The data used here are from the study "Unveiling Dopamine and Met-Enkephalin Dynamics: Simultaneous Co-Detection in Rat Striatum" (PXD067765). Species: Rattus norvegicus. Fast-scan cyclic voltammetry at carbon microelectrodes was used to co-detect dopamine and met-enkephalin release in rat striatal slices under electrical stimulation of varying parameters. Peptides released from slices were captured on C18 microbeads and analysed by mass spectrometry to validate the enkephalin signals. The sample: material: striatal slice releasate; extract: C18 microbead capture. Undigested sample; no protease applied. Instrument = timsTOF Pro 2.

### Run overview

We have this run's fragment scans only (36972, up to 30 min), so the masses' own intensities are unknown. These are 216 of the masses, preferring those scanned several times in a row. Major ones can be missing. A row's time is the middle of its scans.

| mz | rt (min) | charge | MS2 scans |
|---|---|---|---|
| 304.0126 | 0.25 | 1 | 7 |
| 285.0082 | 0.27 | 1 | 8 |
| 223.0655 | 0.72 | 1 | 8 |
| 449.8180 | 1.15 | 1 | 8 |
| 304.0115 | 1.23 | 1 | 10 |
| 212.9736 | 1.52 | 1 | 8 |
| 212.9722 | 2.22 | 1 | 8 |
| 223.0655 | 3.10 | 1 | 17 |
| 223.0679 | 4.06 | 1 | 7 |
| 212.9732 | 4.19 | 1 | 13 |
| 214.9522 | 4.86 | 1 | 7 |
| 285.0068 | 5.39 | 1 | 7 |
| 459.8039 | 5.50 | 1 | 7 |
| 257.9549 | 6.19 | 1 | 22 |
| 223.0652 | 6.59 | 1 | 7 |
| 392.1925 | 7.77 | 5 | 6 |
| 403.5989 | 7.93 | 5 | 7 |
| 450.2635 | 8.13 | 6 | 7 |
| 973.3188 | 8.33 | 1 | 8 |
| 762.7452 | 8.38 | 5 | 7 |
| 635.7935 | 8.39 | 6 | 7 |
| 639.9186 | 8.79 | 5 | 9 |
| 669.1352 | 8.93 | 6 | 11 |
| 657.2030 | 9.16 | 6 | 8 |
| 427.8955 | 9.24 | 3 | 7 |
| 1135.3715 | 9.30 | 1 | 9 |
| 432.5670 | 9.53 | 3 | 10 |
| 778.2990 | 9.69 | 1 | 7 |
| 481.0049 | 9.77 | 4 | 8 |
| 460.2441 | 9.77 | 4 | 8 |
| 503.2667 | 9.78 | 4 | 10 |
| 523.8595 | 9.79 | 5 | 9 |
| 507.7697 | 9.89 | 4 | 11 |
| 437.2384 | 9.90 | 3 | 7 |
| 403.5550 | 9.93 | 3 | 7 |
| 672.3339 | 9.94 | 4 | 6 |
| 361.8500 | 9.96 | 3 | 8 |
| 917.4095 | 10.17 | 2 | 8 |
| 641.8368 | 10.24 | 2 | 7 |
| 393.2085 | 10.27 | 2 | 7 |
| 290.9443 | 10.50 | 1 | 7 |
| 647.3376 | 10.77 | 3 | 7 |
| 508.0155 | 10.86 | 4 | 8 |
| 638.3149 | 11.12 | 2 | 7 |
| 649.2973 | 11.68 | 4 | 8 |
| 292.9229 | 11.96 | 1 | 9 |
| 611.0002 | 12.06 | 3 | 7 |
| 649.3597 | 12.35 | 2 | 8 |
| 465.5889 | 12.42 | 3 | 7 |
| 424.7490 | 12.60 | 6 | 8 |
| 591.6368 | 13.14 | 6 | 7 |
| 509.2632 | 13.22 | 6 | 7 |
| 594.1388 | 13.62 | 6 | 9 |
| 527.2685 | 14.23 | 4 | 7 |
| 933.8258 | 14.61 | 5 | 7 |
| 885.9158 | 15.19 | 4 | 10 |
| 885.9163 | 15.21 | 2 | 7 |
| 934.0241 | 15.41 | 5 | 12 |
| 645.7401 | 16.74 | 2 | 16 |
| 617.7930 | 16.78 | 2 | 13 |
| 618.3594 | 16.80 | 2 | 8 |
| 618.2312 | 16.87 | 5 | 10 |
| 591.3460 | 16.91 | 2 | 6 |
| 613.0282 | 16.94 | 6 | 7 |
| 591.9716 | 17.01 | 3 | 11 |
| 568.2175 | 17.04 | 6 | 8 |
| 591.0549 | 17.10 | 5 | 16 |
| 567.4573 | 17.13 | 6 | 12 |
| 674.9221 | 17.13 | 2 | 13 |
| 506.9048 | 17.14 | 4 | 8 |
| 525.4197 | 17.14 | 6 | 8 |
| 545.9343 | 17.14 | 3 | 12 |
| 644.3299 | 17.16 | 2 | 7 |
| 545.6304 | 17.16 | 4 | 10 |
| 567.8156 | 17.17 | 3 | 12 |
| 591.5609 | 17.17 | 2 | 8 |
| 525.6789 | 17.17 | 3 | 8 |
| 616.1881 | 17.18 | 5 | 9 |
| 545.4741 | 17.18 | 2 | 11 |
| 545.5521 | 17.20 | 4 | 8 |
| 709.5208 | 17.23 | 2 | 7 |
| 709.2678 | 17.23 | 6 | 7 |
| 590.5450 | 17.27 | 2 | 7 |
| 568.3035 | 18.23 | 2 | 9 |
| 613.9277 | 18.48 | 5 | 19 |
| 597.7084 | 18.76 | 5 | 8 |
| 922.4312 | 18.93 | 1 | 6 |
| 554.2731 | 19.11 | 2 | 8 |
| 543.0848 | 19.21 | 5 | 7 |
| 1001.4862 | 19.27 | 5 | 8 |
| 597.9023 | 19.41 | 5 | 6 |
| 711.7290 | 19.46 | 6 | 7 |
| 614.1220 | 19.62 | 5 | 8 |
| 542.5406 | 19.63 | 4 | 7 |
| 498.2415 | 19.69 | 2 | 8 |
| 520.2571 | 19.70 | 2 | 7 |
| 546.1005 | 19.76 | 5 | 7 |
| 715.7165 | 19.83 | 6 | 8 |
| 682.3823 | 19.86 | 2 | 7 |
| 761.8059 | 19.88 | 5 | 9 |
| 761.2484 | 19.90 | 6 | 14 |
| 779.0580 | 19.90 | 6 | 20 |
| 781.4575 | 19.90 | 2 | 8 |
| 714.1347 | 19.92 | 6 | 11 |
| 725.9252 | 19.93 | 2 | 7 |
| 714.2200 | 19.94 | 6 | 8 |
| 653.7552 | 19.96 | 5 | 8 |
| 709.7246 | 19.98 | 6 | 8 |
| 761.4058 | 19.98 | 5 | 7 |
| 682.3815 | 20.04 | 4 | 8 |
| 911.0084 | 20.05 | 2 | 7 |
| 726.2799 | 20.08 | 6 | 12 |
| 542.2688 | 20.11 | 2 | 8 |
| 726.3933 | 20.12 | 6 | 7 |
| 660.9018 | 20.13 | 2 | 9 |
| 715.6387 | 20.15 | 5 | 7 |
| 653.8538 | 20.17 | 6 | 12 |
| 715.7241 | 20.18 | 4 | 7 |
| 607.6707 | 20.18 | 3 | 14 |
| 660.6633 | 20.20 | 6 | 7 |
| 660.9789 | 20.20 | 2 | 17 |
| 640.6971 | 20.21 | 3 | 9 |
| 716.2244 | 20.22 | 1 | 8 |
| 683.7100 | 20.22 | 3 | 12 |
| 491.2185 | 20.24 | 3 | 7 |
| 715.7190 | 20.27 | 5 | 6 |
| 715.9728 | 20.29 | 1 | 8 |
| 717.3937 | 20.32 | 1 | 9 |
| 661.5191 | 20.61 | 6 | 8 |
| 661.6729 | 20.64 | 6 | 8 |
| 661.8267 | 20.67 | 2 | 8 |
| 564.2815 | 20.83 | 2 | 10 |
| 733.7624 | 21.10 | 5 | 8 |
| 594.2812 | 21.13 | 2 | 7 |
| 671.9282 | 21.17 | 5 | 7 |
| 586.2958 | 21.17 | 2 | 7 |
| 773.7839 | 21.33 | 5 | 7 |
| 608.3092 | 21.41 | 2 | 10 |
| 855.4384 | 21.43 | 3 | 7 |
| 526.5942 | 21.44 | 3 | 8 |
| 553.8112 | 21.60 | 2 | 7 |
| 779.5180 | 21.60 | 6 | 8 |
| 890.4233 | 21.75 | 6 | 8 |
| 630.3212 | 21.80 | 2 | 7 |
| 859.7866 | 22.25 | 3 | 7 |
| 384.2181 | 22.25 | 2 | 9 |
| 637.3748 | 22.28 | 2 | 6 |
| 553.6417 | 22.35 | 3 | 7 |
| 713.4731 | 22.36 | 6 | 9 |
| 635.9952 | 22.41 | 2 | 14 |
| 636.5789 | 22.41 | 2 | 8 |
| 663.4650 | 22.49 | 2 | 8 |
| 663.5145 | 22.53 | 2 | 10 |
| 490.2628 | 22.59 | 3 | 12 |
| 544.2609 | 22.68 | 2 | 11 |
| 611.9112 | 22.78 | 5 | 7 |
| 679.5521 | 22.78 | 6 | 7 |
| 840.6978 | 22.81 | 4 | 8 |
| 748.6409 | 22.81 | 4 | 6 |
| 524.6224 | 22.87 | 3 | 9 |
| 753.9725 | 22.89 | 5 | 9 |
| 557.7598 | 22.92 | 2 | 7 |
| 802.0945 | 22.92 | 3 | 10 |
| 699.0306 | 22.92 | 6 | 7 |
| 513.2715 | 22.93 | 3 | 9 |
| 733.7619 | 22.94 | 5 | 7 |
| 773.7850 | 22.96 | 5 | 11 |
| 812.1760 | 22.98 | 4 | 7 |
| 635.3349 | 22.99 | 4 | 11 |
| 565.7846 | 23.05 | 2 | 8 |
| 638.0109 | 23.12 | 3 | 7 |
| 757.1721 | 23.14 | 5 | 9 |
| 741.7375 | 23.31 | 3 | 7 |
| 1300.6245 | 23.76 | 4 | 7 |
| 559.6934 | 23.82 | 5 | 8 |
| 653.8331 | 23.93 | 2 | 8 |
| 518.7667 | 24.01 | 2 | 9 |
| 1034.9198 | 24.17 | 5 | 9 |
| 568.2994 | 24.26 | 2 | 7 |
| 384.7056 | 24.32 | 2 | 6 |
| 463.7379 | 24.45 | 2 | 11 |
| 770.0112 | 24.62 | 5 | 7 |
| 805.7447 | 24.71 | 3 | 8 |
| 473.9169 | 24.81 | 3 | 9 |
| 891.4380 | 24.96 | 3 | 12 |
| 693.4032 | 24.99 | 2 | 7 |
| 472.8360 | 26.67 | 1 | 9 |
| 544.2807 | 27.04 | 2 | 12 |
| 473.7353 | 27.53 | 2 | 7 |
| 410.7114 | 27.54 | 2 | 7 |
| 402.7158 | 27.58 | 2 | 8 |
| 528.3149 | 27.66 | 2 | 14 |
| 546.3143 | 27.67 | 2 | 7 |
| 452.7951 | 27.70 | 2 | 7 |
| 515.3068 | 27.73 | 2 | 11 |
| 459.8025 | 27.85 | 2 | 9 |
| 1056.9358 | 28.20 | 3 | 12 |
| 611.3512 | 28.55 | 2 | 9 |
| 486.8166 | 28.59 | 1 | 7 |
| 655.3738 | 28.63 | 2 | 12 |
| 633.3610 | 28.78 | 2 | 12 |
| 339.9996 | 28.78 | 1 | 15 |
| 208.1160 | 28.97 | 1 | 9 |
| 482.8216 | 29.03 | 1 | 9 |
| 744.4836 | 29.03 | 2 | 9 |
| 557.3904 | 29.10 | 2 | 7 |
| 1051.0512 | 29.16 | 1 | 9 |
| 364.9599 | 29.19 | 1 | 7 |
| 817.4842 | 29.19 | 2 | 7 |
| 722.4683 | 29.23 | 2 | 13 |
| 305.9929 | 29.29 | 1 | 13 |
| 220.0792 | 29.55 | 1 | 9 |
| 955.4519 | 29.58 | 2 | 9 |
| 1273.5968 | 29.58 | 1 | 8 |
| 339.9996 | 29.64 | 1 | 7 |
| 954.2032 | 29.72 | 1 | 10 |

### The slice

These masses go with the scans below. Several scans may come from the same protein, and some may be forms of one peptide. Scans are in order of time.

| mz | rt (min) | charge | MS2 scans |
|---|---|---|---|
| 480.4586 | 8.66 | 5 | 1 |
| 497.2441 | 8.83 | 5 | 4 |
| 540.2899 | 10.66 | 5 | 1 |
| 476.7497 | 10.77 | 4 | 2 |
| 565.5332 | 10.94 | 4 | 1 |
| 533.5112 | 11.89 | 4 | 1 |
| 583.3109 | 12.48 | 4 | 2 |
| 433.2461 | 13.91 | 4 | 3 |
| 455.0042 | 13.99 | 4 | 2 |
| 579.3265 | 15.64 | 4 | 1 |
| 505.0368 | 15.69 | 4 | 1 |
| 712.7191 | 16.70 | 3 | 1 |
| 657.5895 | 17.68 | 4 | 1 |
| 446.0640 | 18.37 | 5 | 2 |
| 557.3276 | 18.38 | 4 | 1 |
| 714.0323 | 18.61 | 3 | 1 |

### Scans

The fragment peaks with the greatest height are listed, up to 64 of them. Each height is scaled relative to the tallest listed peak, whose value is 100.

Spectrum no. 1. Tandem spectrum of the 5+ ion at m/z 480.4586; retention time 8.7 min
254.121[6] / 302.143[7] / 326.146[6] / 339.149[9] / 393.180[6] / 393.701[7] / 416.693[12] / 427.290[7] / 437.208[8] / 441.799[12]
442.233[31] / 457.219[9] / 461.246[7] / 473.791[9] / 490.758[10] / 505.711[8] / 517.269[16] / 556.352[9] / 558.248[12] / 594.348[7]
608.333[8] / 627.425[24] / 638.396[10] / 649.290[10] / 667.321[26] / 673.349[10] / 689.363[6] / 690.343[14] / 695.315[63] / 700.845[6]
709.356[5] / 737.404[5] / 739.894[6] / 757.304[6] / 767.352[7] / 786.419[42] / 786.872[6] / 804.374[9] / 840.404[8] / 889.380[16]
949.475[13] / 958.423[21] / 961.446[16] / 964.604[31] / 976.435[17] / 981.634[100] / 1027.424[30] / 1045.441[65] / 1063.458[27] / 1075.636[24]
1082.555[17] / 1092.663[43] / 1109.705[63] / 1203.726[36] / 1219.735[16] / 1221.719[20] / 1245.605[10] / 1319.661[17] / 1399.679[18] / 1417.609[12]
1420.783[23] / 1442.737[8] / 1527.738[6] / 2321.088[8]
ID: SERANHHGSSPEQVVRPKVRK, probability 99%
Protein: E3 ubiquitin-protein ligase Praja-2 (Pja2, Q63364)
What each peak is: b9^3+ at 326.146, b6-H2O^2+ at 339.149, b7^2+ at 416.693, y7^2+ at 441.799, b5 at 558.248, y5 at 627.425, a6 at 667.321, b6 at 695.315, b8 at 889.380, b9-H2O at 958.423, y8-NH3 at 964.604, b9 at 976.435, y8 at 981.634, b10-H2O at 1045.441, b10 at 1063.458, y9-NH3 at 1092.663, y9 at 1109.705, y10-NH3 at 1221.719, b13 at 1417.609

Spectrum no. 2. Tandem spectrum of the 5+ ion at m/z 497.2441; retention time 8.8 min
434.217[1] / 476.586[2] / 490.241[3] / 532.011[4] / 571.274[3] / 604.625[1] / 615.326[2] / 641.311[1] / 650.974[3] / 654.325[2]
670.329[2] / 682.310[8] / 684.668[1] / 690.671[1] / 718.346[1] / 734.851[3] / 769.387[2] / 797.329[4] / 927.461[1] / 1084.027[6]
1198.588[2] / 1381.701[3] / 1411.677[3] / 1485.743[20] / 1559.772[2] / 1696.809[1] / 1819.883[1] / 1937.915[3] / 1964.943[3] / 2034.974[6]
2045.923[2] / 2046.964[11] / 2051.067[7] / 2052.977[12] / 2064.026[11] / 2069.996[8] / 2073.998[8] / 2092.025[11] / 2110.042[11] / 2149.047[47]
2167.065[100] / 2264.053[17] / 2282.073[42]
ID: VESGWGSILPTVIIANM[+15.9949]MHGGPAE, probability 25% / VESGWGSILPTVIIANMM[+15.9949]HGGPAE, probability 25% / VESGW[+15.9949]GSILPTVIIANMMHGGPAE, probability 5%
Protein: Amyloid-beta A4 precursor protein-binding family A member 1 (Apba1, O35430), if the peptide is right
What each peak is, assuming the first: y21^5+ at 434.217, b21^2+ at 1084.027, b19-H2O at 2034.974, b19 at 2052.977, b20-H2O at 2092.025, b20 at 2110.042, b21-H2O at 2149.047, b21 at 2167.065, b22 at 2264.053

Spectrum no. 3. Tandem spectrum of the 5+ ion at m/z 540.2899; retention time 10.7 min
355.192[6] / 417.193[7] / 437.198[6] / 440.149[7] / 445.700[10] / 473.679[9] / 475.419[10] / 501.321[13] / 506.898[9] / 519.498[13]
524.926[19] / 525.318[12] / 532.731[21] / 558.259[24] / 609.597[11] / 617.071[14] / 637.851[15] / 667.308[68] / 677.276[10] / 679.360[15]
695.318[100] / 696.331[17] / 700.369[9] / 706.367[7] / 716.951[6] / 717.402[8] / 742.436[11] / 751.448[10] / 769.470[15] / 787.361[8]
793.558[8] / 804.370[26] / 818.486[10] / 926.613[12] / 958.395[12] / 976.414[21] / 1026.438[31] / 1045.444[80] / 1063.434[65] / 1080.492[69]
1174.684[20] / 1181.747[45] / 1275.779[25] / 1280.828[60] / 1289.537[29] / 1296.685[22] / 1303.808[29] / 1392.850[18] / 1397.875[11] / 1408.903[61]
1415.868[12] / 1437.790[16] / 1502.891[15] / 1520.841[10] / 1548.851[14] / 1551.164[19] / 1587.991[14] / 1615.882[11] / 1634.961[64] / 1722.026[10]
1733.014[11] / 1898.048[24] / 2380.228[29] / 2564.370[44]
Relative to scan 1, the neutral mass is about 299.16 Da heavier. Shared peaks include scan 1's b5, b6, b9 and b10.
ID: SERANHHGSSPEQVVRPKVRKVIS, probability 90%
Protein: E3 ubiquitin-protein ligase Praja-2 (Pja2, Q63364)
What each peak is: b5 at 558.259, a6 at 667.308, b6-H2O at 677.276, b6 at 695.318, b6 M+1 at 696.331, y13^2+ at 769.470, y8 at 926.613, b9-H2O at 958.395, b9 at 976.414, b10-H2O at 1045.444, b10 at 1063.434, y10 at 1181.747, y11 at 1280.828, b12 at 1289.537, b23^2+ at 1296.685, y12 at 1408.903, y13-NH3 at 1520.841, y14 at 1634.961, y15 at 1722.026, b21 at 2380.228

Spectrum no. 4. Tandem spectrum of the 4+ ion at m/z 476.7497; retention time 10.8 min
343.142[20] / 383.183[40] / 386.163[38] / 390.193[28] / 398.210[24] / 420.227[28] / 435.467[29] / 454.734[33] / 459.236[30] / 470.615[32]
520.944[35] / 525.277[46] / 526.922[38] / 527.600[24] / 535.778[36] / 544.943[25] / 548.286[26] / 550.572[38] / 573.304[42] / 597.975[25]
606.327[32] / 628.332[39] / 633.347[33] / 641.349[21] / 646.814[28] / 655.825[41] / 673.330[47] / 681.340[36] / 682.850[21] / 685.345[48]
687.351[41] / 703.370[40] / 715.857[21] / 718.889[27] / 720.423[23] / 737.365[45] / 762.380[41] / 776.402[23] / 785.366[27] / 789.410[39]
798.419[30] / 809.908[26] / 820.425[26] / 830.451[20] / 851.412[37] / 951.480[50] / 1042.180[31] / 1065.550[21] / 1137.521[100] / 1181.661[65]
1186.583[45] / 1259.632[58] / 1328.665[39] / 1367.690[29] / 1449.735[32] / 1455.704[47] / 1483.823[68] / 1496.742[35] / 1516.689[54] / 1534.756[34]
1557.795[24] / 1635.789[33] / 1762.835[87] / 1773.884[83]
ID: RPDRNSLQMIREKSSS, probability 55%
Protein: Putative pheromone receptor (Vom2r18, O35268), if the peptide is right
What each peak is: y4-H2O at 390.193, b7^2+ at 420.227, b4 at 525.277, b10^2+ at 606.327, y11^2+ at 633.347, y12-H2O^2+ at 681.340, y7-NH3 at 789.410, y9 at 1065.550, b11 at 1367.690, b12 at 1496.742

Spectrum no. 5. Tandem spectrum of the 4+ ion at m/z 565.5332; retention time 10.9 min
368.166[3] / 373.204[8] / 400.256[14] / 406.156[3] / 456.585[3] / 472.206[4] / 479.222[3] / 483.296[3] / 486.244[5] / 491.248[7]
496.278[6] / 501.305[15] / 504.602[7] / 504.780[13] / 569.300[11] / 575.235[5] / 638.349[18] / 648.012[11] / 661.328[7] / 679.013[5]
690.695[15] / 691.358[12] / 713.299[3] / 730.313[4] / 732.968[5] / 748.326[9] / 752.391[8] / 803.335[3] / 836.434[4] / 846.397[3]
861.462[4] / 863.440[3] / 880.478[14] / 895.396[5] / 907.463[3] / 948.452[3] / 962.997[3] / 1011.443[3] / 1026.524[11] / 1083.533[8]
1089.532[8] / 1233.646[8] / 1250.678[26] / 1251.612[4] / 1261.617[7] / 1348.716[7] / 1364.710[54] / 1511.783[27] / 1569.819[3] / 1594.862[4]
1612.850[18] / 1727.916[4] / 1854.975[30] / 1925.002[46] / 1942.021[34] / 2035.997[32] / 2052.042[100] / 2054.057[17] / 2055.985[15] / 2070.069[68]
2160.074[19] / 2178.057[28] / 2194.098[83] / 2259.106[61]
ID: [+42.0106]-M[+15.9949]QSNKTFNLEKQNHTPRK, probability 99%
Protein: Non-POU domain-containing octamer-binding protein (Nono, Q5FVM4)
What each peak is: y3 at 400.256, y4-H2O at 483.296, y8-NH3^2+ at 496.278, y4 at 501.305, y12^3+ at 504.602, y8^2+ at 504.780, y9^2+ at 569.300, y5 at 638.349, y16^3+ at 648.012, y17^3+ at 690.695, b6-H2O at 730.313, b6 at 748.326, y6 at 752.391, y7-NH3 at 863.440, y7 at 880.478, b7 at 895.396, y16-NH3^2+ at 962.997, y17-H2O^2+ at 1026.524, y10-NH3 at 1233.646, y10 at 1250.678, b10 at 1251.612, y11 at 1364.710, y12 at 1511.783, y13-H2O at 1594.862, y13 at 1612.850, y15 at 1854.975, y16-NH3 at 1925.002, y16 at 1942.021, y17-H2O at 2052.042, y17 at 2070.069, parent at 2259.106

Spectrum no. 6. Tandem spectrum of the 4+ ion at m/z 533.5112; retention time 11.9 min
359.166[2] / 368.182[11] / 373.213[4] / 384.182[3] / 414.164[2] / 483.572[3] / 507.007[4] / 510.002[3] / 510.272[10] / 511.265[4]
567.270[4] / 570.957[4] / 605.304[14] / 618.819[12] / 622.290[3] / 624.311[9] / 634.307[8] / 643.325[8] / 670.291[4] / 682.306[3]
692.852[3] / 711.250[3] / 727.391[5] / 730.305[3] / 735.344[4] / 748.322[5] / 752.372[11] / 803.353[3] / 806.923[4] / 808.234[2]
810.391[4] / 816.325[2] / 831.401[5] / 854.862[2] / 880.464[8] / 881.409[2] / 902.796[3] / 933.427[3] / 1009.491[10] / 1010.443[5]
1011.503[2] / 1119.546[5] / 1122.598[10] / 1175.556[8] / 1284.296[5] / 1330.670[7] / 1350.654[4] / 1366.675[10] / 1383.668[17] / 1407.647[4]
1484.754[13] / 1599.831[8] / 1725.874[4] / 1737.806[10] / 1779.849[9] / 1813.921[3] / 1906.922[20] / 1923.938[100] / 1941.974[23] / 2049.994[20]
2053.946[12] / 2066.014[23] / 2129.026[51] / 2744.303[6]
Compared with scan 5, the neutral mass is about 128.09 Da lighter. Recurring here: that scan's b6. Moved by the same mass: scan 5's y4 to 373.213 (y3 here), y5 to 510.272 (y4 here), y6 to 624.311 (y5 here), y7 to 752.372 (y6 here), y10 to 1122.598 (y9 here).
ID: [+42.0106]-M[+15.9949]QSNKTFNLEKQNHTPR, probability 99%
Protein: Non-POU domain-containing octamer-binding protein (Nono, Q5FVM4)
What each peak is: y6-NH3^2+ at 368.182, y3 at 373.213, y4 at 510.272, y15^3+ at 605.304, y10^2+ at 618.819, y5 at 624.311, b6-H2O at 730.305, y6-NH3 at 735.344, b6 at 748.322, y6 at 752.372, y13^2+ at 806.923, b7-CH4SO at 831.401, y7 at 880.464, y8 at 1009.491, y9 at 1122.598, y11-NH3 at 1366.675, y11 at 1383.668, y12 at 1484.754, y15 at 1813.921, y16-H2O at 1923.938, y16 at 1941.974

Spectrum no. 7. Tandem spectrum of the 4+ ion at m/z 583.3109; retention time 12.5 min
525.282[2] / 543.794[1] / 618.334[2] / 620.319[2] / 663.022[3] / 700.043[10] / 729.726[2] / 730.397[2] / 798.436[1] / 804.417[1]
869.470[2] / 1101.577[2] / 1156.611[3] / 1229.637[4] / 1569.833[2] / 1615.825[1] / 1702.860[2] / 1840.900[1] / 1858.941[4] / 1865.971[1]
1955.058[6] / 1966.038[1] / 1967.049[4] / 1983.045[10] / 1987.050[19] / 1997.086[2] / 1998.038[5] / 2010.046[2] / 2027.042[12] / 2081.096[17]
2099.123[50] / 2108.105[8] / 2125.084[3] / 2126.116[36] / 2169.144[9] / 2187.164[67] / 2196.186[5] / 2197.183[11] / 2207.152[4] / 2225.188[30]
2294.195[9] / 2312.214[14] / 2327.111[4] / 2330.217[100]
ID: [+42.0106]-TSLKRSQTERPVTADRASVVS, probability 99%
Protein: Signal-induced proliferation-associated 1-like protein 1 (Sipa1l1, O35412)
What each peak is: y17^3+ at 620.319, y18^3+ at 663.022, y20^3+ at 729.726, y8 at 804.417, y11 at 1101.577, b10 at 1229.637, y15 at 1615.825, y16 at 1702.860, y17 at 1858.941, y18 at 1987.050, b18-NH3 at 2010.046, b18 at 2027.042, b19-H2O at 2108.105, b19 at 2126.116, y20-H2O at 2169.144, y20 at 2187.164, a20 at 2197.183, b20-H2O at 2207.152, b20 at 2225.188, parent at 2330.217

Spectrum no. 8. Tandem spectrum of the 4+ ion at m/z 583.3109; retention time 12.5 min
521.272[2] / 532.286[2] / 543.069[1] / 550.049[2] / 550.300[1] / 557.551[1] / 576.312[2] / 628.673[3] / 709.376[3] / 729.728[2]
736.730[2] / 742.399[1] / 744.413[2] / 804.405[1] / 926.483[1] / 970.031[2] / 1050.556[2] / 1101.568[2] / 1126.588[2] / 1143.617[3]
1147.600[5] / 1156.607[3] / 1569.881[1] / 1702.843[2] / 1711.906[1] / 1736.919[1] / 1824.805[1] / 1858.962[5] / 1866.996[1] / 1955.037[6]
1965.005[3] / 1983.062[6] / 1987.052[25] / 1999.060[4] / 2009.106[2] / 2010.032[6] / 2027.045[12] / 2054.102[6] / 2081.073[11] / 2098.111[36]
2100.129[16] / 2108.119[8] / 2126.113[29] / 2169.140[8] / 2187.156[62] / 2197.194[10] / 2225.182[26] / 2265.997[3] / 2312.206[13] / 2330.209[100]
The same precursor as scan 7 and at about the same time. Recurring here: scan 7's b20, y8, y11, y16, y17, y18, y20 and y20^3+.
ID: [+42.0106]-TSLKRSQTERPVTADRASVVS, probability 99%
Protein: Signal-induced proliferation-associated 1-like protein 1 (Sipa1l1, O35412)
What each peak is: b19^3+ at 709.376, y20^3+ at 729.728, b20^3+ at 742.399, y8 at 804.405, b8-H2O at 926.483, y19^2+ at 1050.556, y11 at 1101.568, y16 at 1702.843, y17 at 1858.962, y18 at 1987.052, a18 at 1999.060, b18-NH3 at 2010.032, b18 at 2027.045, a19 at 2098.111, y19 at 2100.129, b19-H2O at 2108.119, b19 at 2126.113, y20-H2O at 2169.140, y20 at 2187.156, a20 at 2197.194, b20 at 2225.182, parent at 2330.209

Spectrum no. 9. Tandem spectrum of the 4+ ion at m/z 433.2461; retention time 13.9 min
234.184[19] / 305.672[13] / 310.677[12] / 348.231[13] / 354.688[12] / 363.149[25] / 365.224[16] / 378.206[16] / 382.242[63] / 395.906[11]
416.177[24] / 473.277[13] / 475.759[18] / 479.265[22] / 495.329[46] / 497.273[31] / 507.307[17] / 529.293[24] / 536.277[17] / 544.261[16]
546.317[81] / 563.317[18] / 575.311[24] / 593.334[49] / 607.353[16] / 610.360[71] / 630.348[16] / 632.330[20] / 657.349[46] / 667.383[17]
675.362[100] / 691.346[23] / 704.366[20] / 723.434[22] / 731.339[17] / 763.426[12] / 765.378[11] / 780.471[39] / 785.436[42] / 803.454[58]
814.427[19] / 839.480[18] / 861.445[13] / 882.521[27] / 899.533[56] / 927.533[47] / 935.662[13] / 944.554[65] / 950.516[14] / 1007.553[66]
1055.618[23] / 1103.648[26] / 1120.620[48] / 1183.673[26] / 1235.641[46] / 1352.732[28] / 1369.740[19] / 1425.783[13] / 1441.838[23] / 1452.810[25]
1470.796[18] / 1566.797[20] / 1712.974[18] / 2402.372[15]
ID: RPKLDLGFKEGQTIK, probability 99%
Protein: Adaptin ear-binding coat-associated protein 1 (Necap1, P69682)
What each peak is: b5^2+ at 305.672, b3-NH3 at 365.224, b3 at 382.242, int(EGQT) at 416.177, y8^2+ at 475.759, b4 at 495.329, y5-NH3 at 529.293, y5 at 546.317, b5-NH3 at 593.334, b5 at 610.360, y6-H2O at 657.349, y6 at 675.362, b6 at 723.434, b7-NH3 at 763.426, b7 at 780.471, y7-H2O at 785.436, y7 at 803.454, a8 at 899.533, b8 at 927.533, y8 at 950.516, y9 at 1007.553, b9 at 1055.618, y10 at 1120.620, y11 at 1235.641, b12-NH3 at 1352.732, b12 at 1369.740, b13-H2O at 1452.810, b13 at 1470.796, b14-NH3 at 1566.797

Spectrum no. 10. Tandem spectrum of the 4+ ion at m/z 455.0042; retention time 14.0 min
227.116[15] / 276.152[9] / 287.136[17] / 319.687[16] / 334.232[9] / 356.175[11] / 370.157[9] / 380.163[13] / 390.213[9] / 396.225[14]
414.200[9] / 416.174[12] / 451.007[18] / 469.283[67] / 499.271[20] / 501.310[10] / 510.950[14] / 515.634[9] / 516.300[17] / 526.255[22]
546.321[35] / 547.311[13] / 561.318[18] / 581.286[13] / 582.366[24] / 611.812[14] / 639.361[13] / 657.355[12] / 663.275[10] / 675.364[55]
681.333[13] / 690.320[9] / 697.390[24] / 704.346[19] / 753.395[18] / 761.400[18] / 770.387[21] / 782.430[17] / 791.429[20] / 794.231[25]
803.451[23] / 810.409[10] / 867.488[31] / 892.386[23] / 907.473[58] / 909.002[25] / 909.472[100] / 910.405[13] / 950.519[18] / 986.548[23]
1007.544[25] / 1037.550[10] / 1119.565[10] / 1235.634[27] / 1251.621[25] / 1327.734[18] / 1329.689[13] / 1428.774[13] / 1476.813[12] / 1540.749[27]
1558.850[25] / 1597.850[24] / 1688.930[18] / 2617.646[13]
Relative to scan 9, the neutral mass is about 87.03 Da heavier. The peaks in common include that scan's y5, y6, y7, y8, y9 and y11. Moved by the same mass: scan 9's b3 to 469.283 (b4 here), b4 to 582.366 (b5 here), b5 to 697.390 (b6 here), b7 to 867.488 (b8 here).
ID: SRPKLDLGFKEGQTIK, probability 99%
Protein: Adaptin ear-binding coat-associated protein 1 (Necap1, P69682)
What each peak is: b2-NH3 at 227.116, int(GQT) at 287.136, int(EGQT) at 416.174, b4 at 469.283, b9-NH3^2+ at 499.271, y5 at 546.321, b5 at 582.366, y6-H2O at 657.355, y6 at 675.364, b6 at 697.390, y7 at 803.451, b8 at 867.488, parent^2+ at 909.002, y8 at 950.519, y9 at 1007.544, y11 at 1235.634, y13 at 1476.813

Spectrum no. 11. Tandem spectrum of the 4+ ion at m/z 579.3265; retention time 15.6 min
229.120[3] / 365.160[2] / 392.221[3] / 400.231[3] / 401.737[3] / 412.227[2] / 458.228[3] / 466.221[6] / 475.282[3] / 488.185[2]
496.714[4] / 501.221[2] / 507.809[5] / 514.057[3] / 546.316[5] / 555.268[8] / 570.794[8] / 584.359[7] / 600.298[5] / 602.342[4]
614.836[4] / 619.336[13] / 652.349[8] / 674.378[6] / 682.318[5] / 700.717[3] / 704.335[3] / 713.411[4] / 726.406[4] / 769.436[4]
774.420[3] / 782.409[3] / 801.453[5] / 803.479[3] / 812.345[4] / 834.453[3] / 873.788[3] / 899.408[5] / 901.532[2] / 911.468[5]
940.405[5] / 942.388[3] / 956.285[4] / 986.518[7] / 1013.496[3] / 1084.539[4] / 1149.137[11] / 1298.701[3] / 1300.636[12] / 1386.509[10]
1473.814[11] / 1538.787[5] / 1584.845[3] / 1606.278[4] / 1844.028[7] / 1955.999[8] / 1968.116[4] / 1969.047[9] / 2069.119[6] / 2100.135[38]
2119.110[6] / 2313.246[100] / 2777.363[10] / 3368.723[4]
ID: TIKQLEQSEKDLVKQAKTLN, probability 99%
Protein: Protein RUFY3 (Rufy3, Q5FVJ0)
What each peak is: y2-NH3 at 229.120, y7^2+ at 401.737, b7-H2O^2+ at 412.227, y4 at 475.282, y9^2+ at 507.809, y5 at 546.316, b5 at 584.359, y6 at 674.378, y18^3+ at 700.717, b6 at 713.411, y14^2+ at 801.453, y8 at 901.532, b8-NH3 at 911.468, y17^2+ at 986.518, b11 at 1300.636, y13 at 1473.814, y14-NH3 at 1584.845, y16 at 1844.028, b17 at 1968.116, b18 at 2069.119, y18 at 2100.135

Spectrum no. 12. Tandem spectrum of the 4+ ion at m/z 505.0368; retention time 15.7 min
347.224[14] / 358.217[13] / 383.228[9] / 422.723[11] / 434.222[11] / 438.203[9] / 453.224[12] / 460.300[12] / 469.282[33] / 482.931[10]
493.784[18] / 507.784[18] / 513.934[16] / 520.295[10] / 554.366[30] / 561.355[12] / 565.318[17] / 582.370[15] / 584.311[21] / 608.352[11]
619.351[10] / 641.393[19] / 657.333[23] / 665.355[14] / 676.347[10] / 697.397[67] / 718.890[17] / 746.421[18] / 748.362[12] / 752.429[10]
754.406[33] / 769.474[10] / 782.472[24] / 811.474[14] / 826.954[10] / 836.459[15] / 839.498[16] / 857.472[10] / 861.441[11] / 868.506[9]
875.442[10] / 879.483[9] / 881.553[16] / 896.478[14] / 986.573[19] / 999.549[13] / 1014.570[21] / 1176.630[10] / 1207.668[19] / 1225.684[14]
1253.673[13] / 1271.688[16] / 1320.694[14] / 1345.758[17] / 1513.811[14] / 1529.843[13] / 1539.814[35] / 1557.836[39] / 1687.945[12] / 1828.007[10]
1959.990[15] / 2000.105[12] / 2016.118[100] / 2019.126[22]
Compared with scan 10, the neutral mass is about 200.13 Da heavier. Shared peaks include scan 10's b4, b5 and b6. Shifted by that mass: that scan's y9 to 1207.668 (y11 here).
ID: SRPKLDLGFKEGQTIKLS, probability 99%
Protein: Adaptin ear-binding coat-associated protein 1 (Necap1, P69682)
What each peak is: y3 at 347.224, y4 at 460.300, b4 at 469.282, y9-NH3^2+ at 493.784, b9^2+ at 507.784, a5 at 554.366, y5 at 561.355, b5-NH3 at 565.318, b5 at 582.370, b6 at 697.397, y7 at 746.421, b15-H2O^2+ at 826.954, y8-H2O at 857.472, y8 at 875.442, y9-NH3 at 986.573, b9 at 1014.570, y11 at 1207.668, b11-H2O at 1253.673, b11 at 1271.688, y12 at 1320.694, a14 at 1529.843, b14-H2O at 1539.814, b14 at 1557.836

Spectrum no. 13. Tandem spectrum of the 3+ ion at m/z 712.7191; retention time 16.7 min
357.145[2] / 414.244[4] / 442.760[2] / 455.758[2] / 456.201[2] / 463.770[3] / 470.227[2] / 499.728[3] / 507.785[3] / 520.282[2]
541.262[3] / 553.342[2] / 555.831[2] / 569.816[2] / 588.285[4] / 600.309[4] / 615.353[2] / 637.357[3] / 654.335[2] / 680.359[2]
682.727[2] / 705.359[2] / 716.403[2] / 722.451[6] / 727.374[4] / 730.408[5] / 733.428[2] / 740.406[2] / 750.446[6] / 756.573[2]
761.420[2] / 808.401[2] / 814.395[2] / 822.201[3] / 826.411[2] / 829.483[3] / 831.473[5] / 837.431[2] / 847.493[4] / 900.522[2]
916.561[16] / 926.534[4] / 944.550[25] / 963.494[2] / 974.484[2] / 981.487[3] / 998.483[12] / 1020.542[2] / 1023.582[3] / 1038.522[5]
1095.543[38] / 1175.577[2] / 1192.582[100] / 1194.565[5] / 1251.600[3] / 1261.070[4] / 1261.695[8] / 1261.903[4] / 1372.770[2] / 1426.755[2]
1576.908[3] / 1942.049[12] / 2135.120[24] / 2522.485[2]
ID: PPPPGGKVTIPPPSSSVAISNH, probability 99%
Protein: Adaptin ear-binding coat-associated protein 1 (Necap1, P69682)
What each peak is: y3 at 357.145, int(PPSSS) at 456.201, b10-H2O^2+ at 463.770, y4 at 470.227, y10^2+ at 499.728, y5 at 541.262, b12^2+ at 569.816, y12-NH3^2+ at 588.285, y21^3+ at 680.359, b15^2+ at 705.359, y7 at 727.374, b8 at 730.408, b16-NH3^2+ at 740.406, y8 at 814.395, b9 at 831.473, y17-NH3^2+ at 837.431, a10 at 916.561, b10-H2O at 926.534, b10 at 944.550, y10-NH3 at 981.487, y10 at 998.483, b11-H2O at 1023.582, y11 at 1095.543, y12-NH3 at 1175.577, y12 at 1192.582, y20 at 1942.049

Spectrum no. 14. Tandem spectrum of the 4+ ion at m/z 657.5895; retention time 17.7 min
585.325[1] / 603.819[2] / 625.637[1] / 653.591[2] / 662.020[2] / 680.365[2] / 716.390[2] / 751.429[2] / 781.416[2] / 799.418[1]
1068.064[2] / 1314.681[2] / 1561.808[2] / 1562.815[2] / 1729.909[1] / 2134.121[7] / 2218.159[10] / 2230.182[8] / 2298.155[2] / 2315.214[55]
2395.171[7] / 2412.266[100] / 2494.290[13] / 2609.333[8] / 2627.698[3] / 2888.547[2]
ID: GGTPPAFNRPAPGAEFAPNKRRRY, probability 90%
Protein: Non-POU domain-containing octamer-binding protein (Nono, Q5FVM4)
What each peak is: y21^4+ at 603.819, y13^2+ at 781.416, y13 at 1561.808, y13 M+1 at 1562.815, y15 at 1729.909, y19 at 2218.159, y20 at 2315.214, y21 at 2412.266

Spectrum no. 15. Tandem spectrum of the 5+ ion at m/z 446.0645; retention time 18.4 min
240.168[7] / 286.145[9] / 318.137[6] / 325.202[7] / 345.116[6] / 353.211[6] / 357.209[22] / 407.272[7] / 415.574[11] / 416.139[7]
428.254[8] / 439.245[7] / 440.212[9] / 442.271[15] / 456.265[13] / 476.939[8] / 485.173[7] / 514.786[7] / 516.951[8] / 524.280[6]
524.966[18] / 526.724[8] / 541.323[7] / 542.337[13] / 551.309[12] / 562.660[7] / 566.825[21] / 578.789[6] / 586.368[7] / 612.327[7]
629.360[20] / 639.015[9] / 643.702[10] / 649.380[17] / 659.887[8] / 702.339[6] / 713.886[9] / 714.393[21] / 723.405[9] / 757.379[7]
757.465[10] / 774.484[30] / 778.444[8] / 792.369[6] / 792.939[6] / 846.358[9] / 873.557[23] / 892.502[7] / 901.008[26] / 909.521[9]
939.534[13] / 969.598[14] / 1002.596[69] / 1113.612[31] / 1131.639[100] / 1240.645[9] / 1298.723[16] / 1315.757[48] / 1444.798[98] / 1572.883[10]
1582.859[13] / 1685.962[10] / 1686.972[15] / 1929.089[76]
ID: LAIKDIKEAIEEVKTRTIR, probability 99%
Protein: Amyloid-beta A4 precursor protein-binding family A member 1 (Apba1, O35430)
What each peak is: int(IKD) at 357.209, y10^3+ at 415.574, y11^3+ at 439.245, b8^2+ at 456.265, y13^3+ at 524.966, b5 at 541.323, y14^3+ at 562.660, y5-NH3 at 629.360, y16^3+ at 643.702, y11-H2O^2+ at 649.380, y12-H2O^2+ at 713.886, y12-NH3^2+ at 714.393, y6-NH3 at 757.465, y6 at 774.484, y13-NH3^2+ at 778.444, y7 at 873.557, y15-NH3^2+ at 892.502, y15^2+ at 901.008, y8 at 1002.596, y9-H2O at 1113.612, y9 at 1131.639, y11-NH3 at 1298.723, y11 at 1315.757, y12 at 1444.798, y13 at 1572.883, y14 at 1685.962, y14 M+1 at 1686.972, y16 at 1929.089

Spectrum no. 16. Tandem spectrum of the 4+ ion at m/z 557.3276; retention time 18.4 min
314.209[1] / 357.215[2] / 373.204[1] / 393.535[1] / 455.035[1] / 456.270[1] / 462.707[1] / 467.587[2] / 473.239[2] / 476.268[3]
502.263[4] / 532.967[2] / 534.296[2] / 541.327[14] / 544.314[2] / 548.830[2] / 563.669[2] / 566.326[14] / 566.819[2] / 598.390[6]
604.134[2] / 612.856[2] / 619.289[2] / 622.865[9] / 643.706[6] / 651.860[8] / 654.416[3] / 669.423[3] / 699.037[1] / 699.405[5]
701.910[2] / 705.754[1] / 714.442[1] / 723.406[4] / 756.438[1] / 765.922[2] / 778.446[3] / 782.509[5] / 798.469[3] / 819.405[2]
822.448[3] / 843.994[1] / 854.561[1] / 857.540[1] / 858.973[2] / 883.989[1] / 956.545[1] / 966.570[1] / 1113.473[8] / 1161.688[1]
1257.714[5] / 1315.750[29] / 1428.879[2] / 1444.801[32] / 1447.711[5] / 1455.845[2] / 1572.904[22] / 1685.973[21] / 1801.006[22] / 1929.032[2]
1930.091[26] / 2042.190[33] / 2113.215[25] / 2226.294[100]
Same neutral mass as scan 15, at another charge and at about the same time. Recurring here: that scan's b5, b8^2+, y11, y12, y13, y14 and y16^3+.
ID: LAIKDIKEAIEEVKTRTIR, probability 99%
Protein: Amyloid-beta A4 precursor protein-binding family A member 1 (Apba1, O35430)
What each peak is: int(IKD) at 357.215, b8^2+ at 456.270, b5 at 541.327, y9^2+ at 566.326, y9^2+ M+1 at 566.819, b11^2+ at 612.856, y10^2+ at 622.865, y16^3+ at 643.706, b6 at 654.416, y13-NH3^2+ at 778.446, b7 at 782.509, y16-NH3^2+ at 956.545, y11 at 1315.750, y12 at 1444.801, y13 at 1572.904, y14 at 1685.973, y15 at 1801.006, y17 at 2042.190, y18 at 2113.215, parent at 2226.294

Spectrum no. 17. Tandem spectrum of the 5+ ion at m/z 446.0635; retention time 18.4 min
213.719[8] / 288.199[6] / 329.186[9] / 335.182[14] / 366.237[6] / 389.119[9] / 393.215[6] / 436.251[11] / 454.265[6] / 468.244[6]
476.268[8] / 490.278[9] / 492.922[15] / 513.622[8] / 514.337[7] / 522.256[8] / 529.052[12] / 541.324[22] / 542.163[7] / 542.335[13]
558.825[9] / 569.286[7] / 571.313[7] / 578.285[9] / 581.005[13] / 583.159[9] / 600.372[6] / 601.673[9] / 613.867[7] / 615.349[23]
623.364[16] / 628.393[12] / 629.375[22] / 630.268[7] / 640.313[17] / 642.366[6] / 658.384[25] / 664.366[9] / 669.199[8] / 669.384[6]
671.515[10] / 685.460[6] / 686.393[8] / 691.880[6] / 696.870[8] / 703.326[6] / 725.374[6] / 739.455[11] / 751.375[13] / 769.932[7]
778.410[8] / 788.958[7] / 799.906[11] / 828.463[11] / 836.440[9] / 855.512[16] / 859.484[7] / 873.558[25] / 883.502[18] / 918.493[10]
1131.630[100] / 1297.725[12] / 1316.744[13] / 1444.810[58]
The same precursor as scan 15 and at about the same time. Shared peaks include scan 15's b5, y7, y9 and y12.
ID: LAIKDIKEAIEEVKTRTIR, probability 90%
Protein: Amyloid-beta A4 precursor protein-binding family A member 1 (Apba1, O35430)
What each peak is: y2 at 288.199, b5 at 541.324, b5 M+1 at 542.335, y10-H2O^2+ at 613.867, y5-H2O at 628.393, y5-NH3 at 629.375, y11^2+ at 658.384, y7 at 873.558, y9 at 1131.630, y11-H2O at 1297.725, y12 at 1444.810

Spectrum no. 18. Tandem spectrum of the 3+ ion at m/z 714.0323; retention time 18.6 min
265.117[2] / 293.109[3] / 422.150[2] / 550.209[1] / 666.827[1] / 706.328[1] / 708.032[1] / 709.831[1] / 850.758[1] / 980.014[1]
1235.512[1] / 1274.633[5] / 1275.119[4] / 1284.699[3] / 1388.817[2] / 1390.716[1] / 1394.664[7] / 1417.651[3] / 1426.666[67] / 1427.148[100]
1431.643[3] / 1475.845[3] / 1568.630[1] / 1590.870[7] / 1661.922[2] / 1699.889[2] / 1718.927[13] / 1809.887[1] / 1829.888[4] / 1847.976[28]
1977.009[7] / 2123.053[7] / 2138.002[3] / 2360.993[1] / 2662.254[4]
ID: YEEGADSLSQRVSFLKPLT, probability 90%
Protein: RCG59981 (Elfn2, A6HSL8)
What each peak is: a2 at 265.117, b2 at 293.109, b3 at 422.150, b5 at 550.209, parent-H2O^3+ at 708.032, y18-H2O^2+ at 980.014, y12 at 1388.817, y13 at 1475.845, y14 at 1590.870, y15 at 1661.922, y16 at 1718.927, y17 at 1847.976, y18 at 1977.009

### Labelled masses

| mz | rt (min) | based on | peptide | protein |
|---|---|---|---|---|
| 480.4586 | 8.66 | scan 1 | SERANHHGSSPEQVVRPKVRK | Pja2 |
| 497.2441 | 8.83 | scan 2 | VESGWGSILPTVIIANM[+15.9949]MHGGPAE (only a guess) | Apba1, if the peptide is right |
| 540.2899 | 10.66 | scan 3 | SERANHHGSSPEQVVRPKVRKVIS | Pja2 |
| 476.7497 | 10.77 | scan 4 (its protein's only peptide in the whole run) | RPDRNSLQMIREKSSS (uncertain) | Vom2r18, if the peptide is right (rests on one peptide) |
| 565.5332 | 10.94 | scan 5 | [+42.0106]-M[+15.9949]QSNKTFNLEKQNHTPRK | Nono |
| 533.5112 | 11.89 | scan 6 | [+42.0106]-M[+15.9949]QSNKTFNLEKQNHTPR | Nono |
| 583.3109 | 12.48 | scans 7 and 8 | [+42.0106]-TSLKRSQTERPVTADRASVVS | Sipa1l1 |
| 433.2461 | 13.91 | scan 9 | RPKLDLGFKEGQTIK | Necap1 |
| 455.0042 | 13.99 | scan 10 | SRPKLDLGFKEGQTIK | Necap1 |
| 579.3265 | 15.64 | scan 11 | TIKQLEQSEKDLVKQAKTLN | Rufy3 |
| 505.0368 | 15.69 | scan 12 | SRPKLDLGFKEGQTIKLS | Necap1 |
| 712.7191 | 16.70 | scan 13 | PPPPGGKVTIPPPSSSVAISNH | Necap1 |
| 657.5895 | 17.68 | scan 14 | GGTPPAFNRPAPGAEFAPNKRRRY | Nono |
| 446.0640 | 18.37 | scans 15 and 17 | LAIKDIKEAIEEVKTRTIR | Apba1 |
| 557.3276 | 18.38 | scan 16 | LAIKDIKEAIEEVKTRTIR | Apba1 |
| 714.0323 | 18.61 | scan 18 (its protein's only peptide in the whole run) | YEEGADSLSQRVSFLKPLT | Elfn2 (rests on one peptide) |

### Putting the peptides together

- Scans 1 and 3: 2 peptides of E3 ubiquitin-protein ligase Praja-2 (Pja2, Q63364). These scans cover residues 297-320 of its 707 residues.
- Scans 5, 6 and 14: 3 peptides of Non-POU domain-containing octamer-binding protein (Nono, Q5FVM4). These scans cover residues 1-18 and 453-476 of its 476 residues.
- Scans 9, 10, 12 and 13: 4 peptides of Adaptin ear-binding coat-associated protein 1 (Necap1, P69682). These scans cover residues 145-162 and 188-209 of its 277 residues.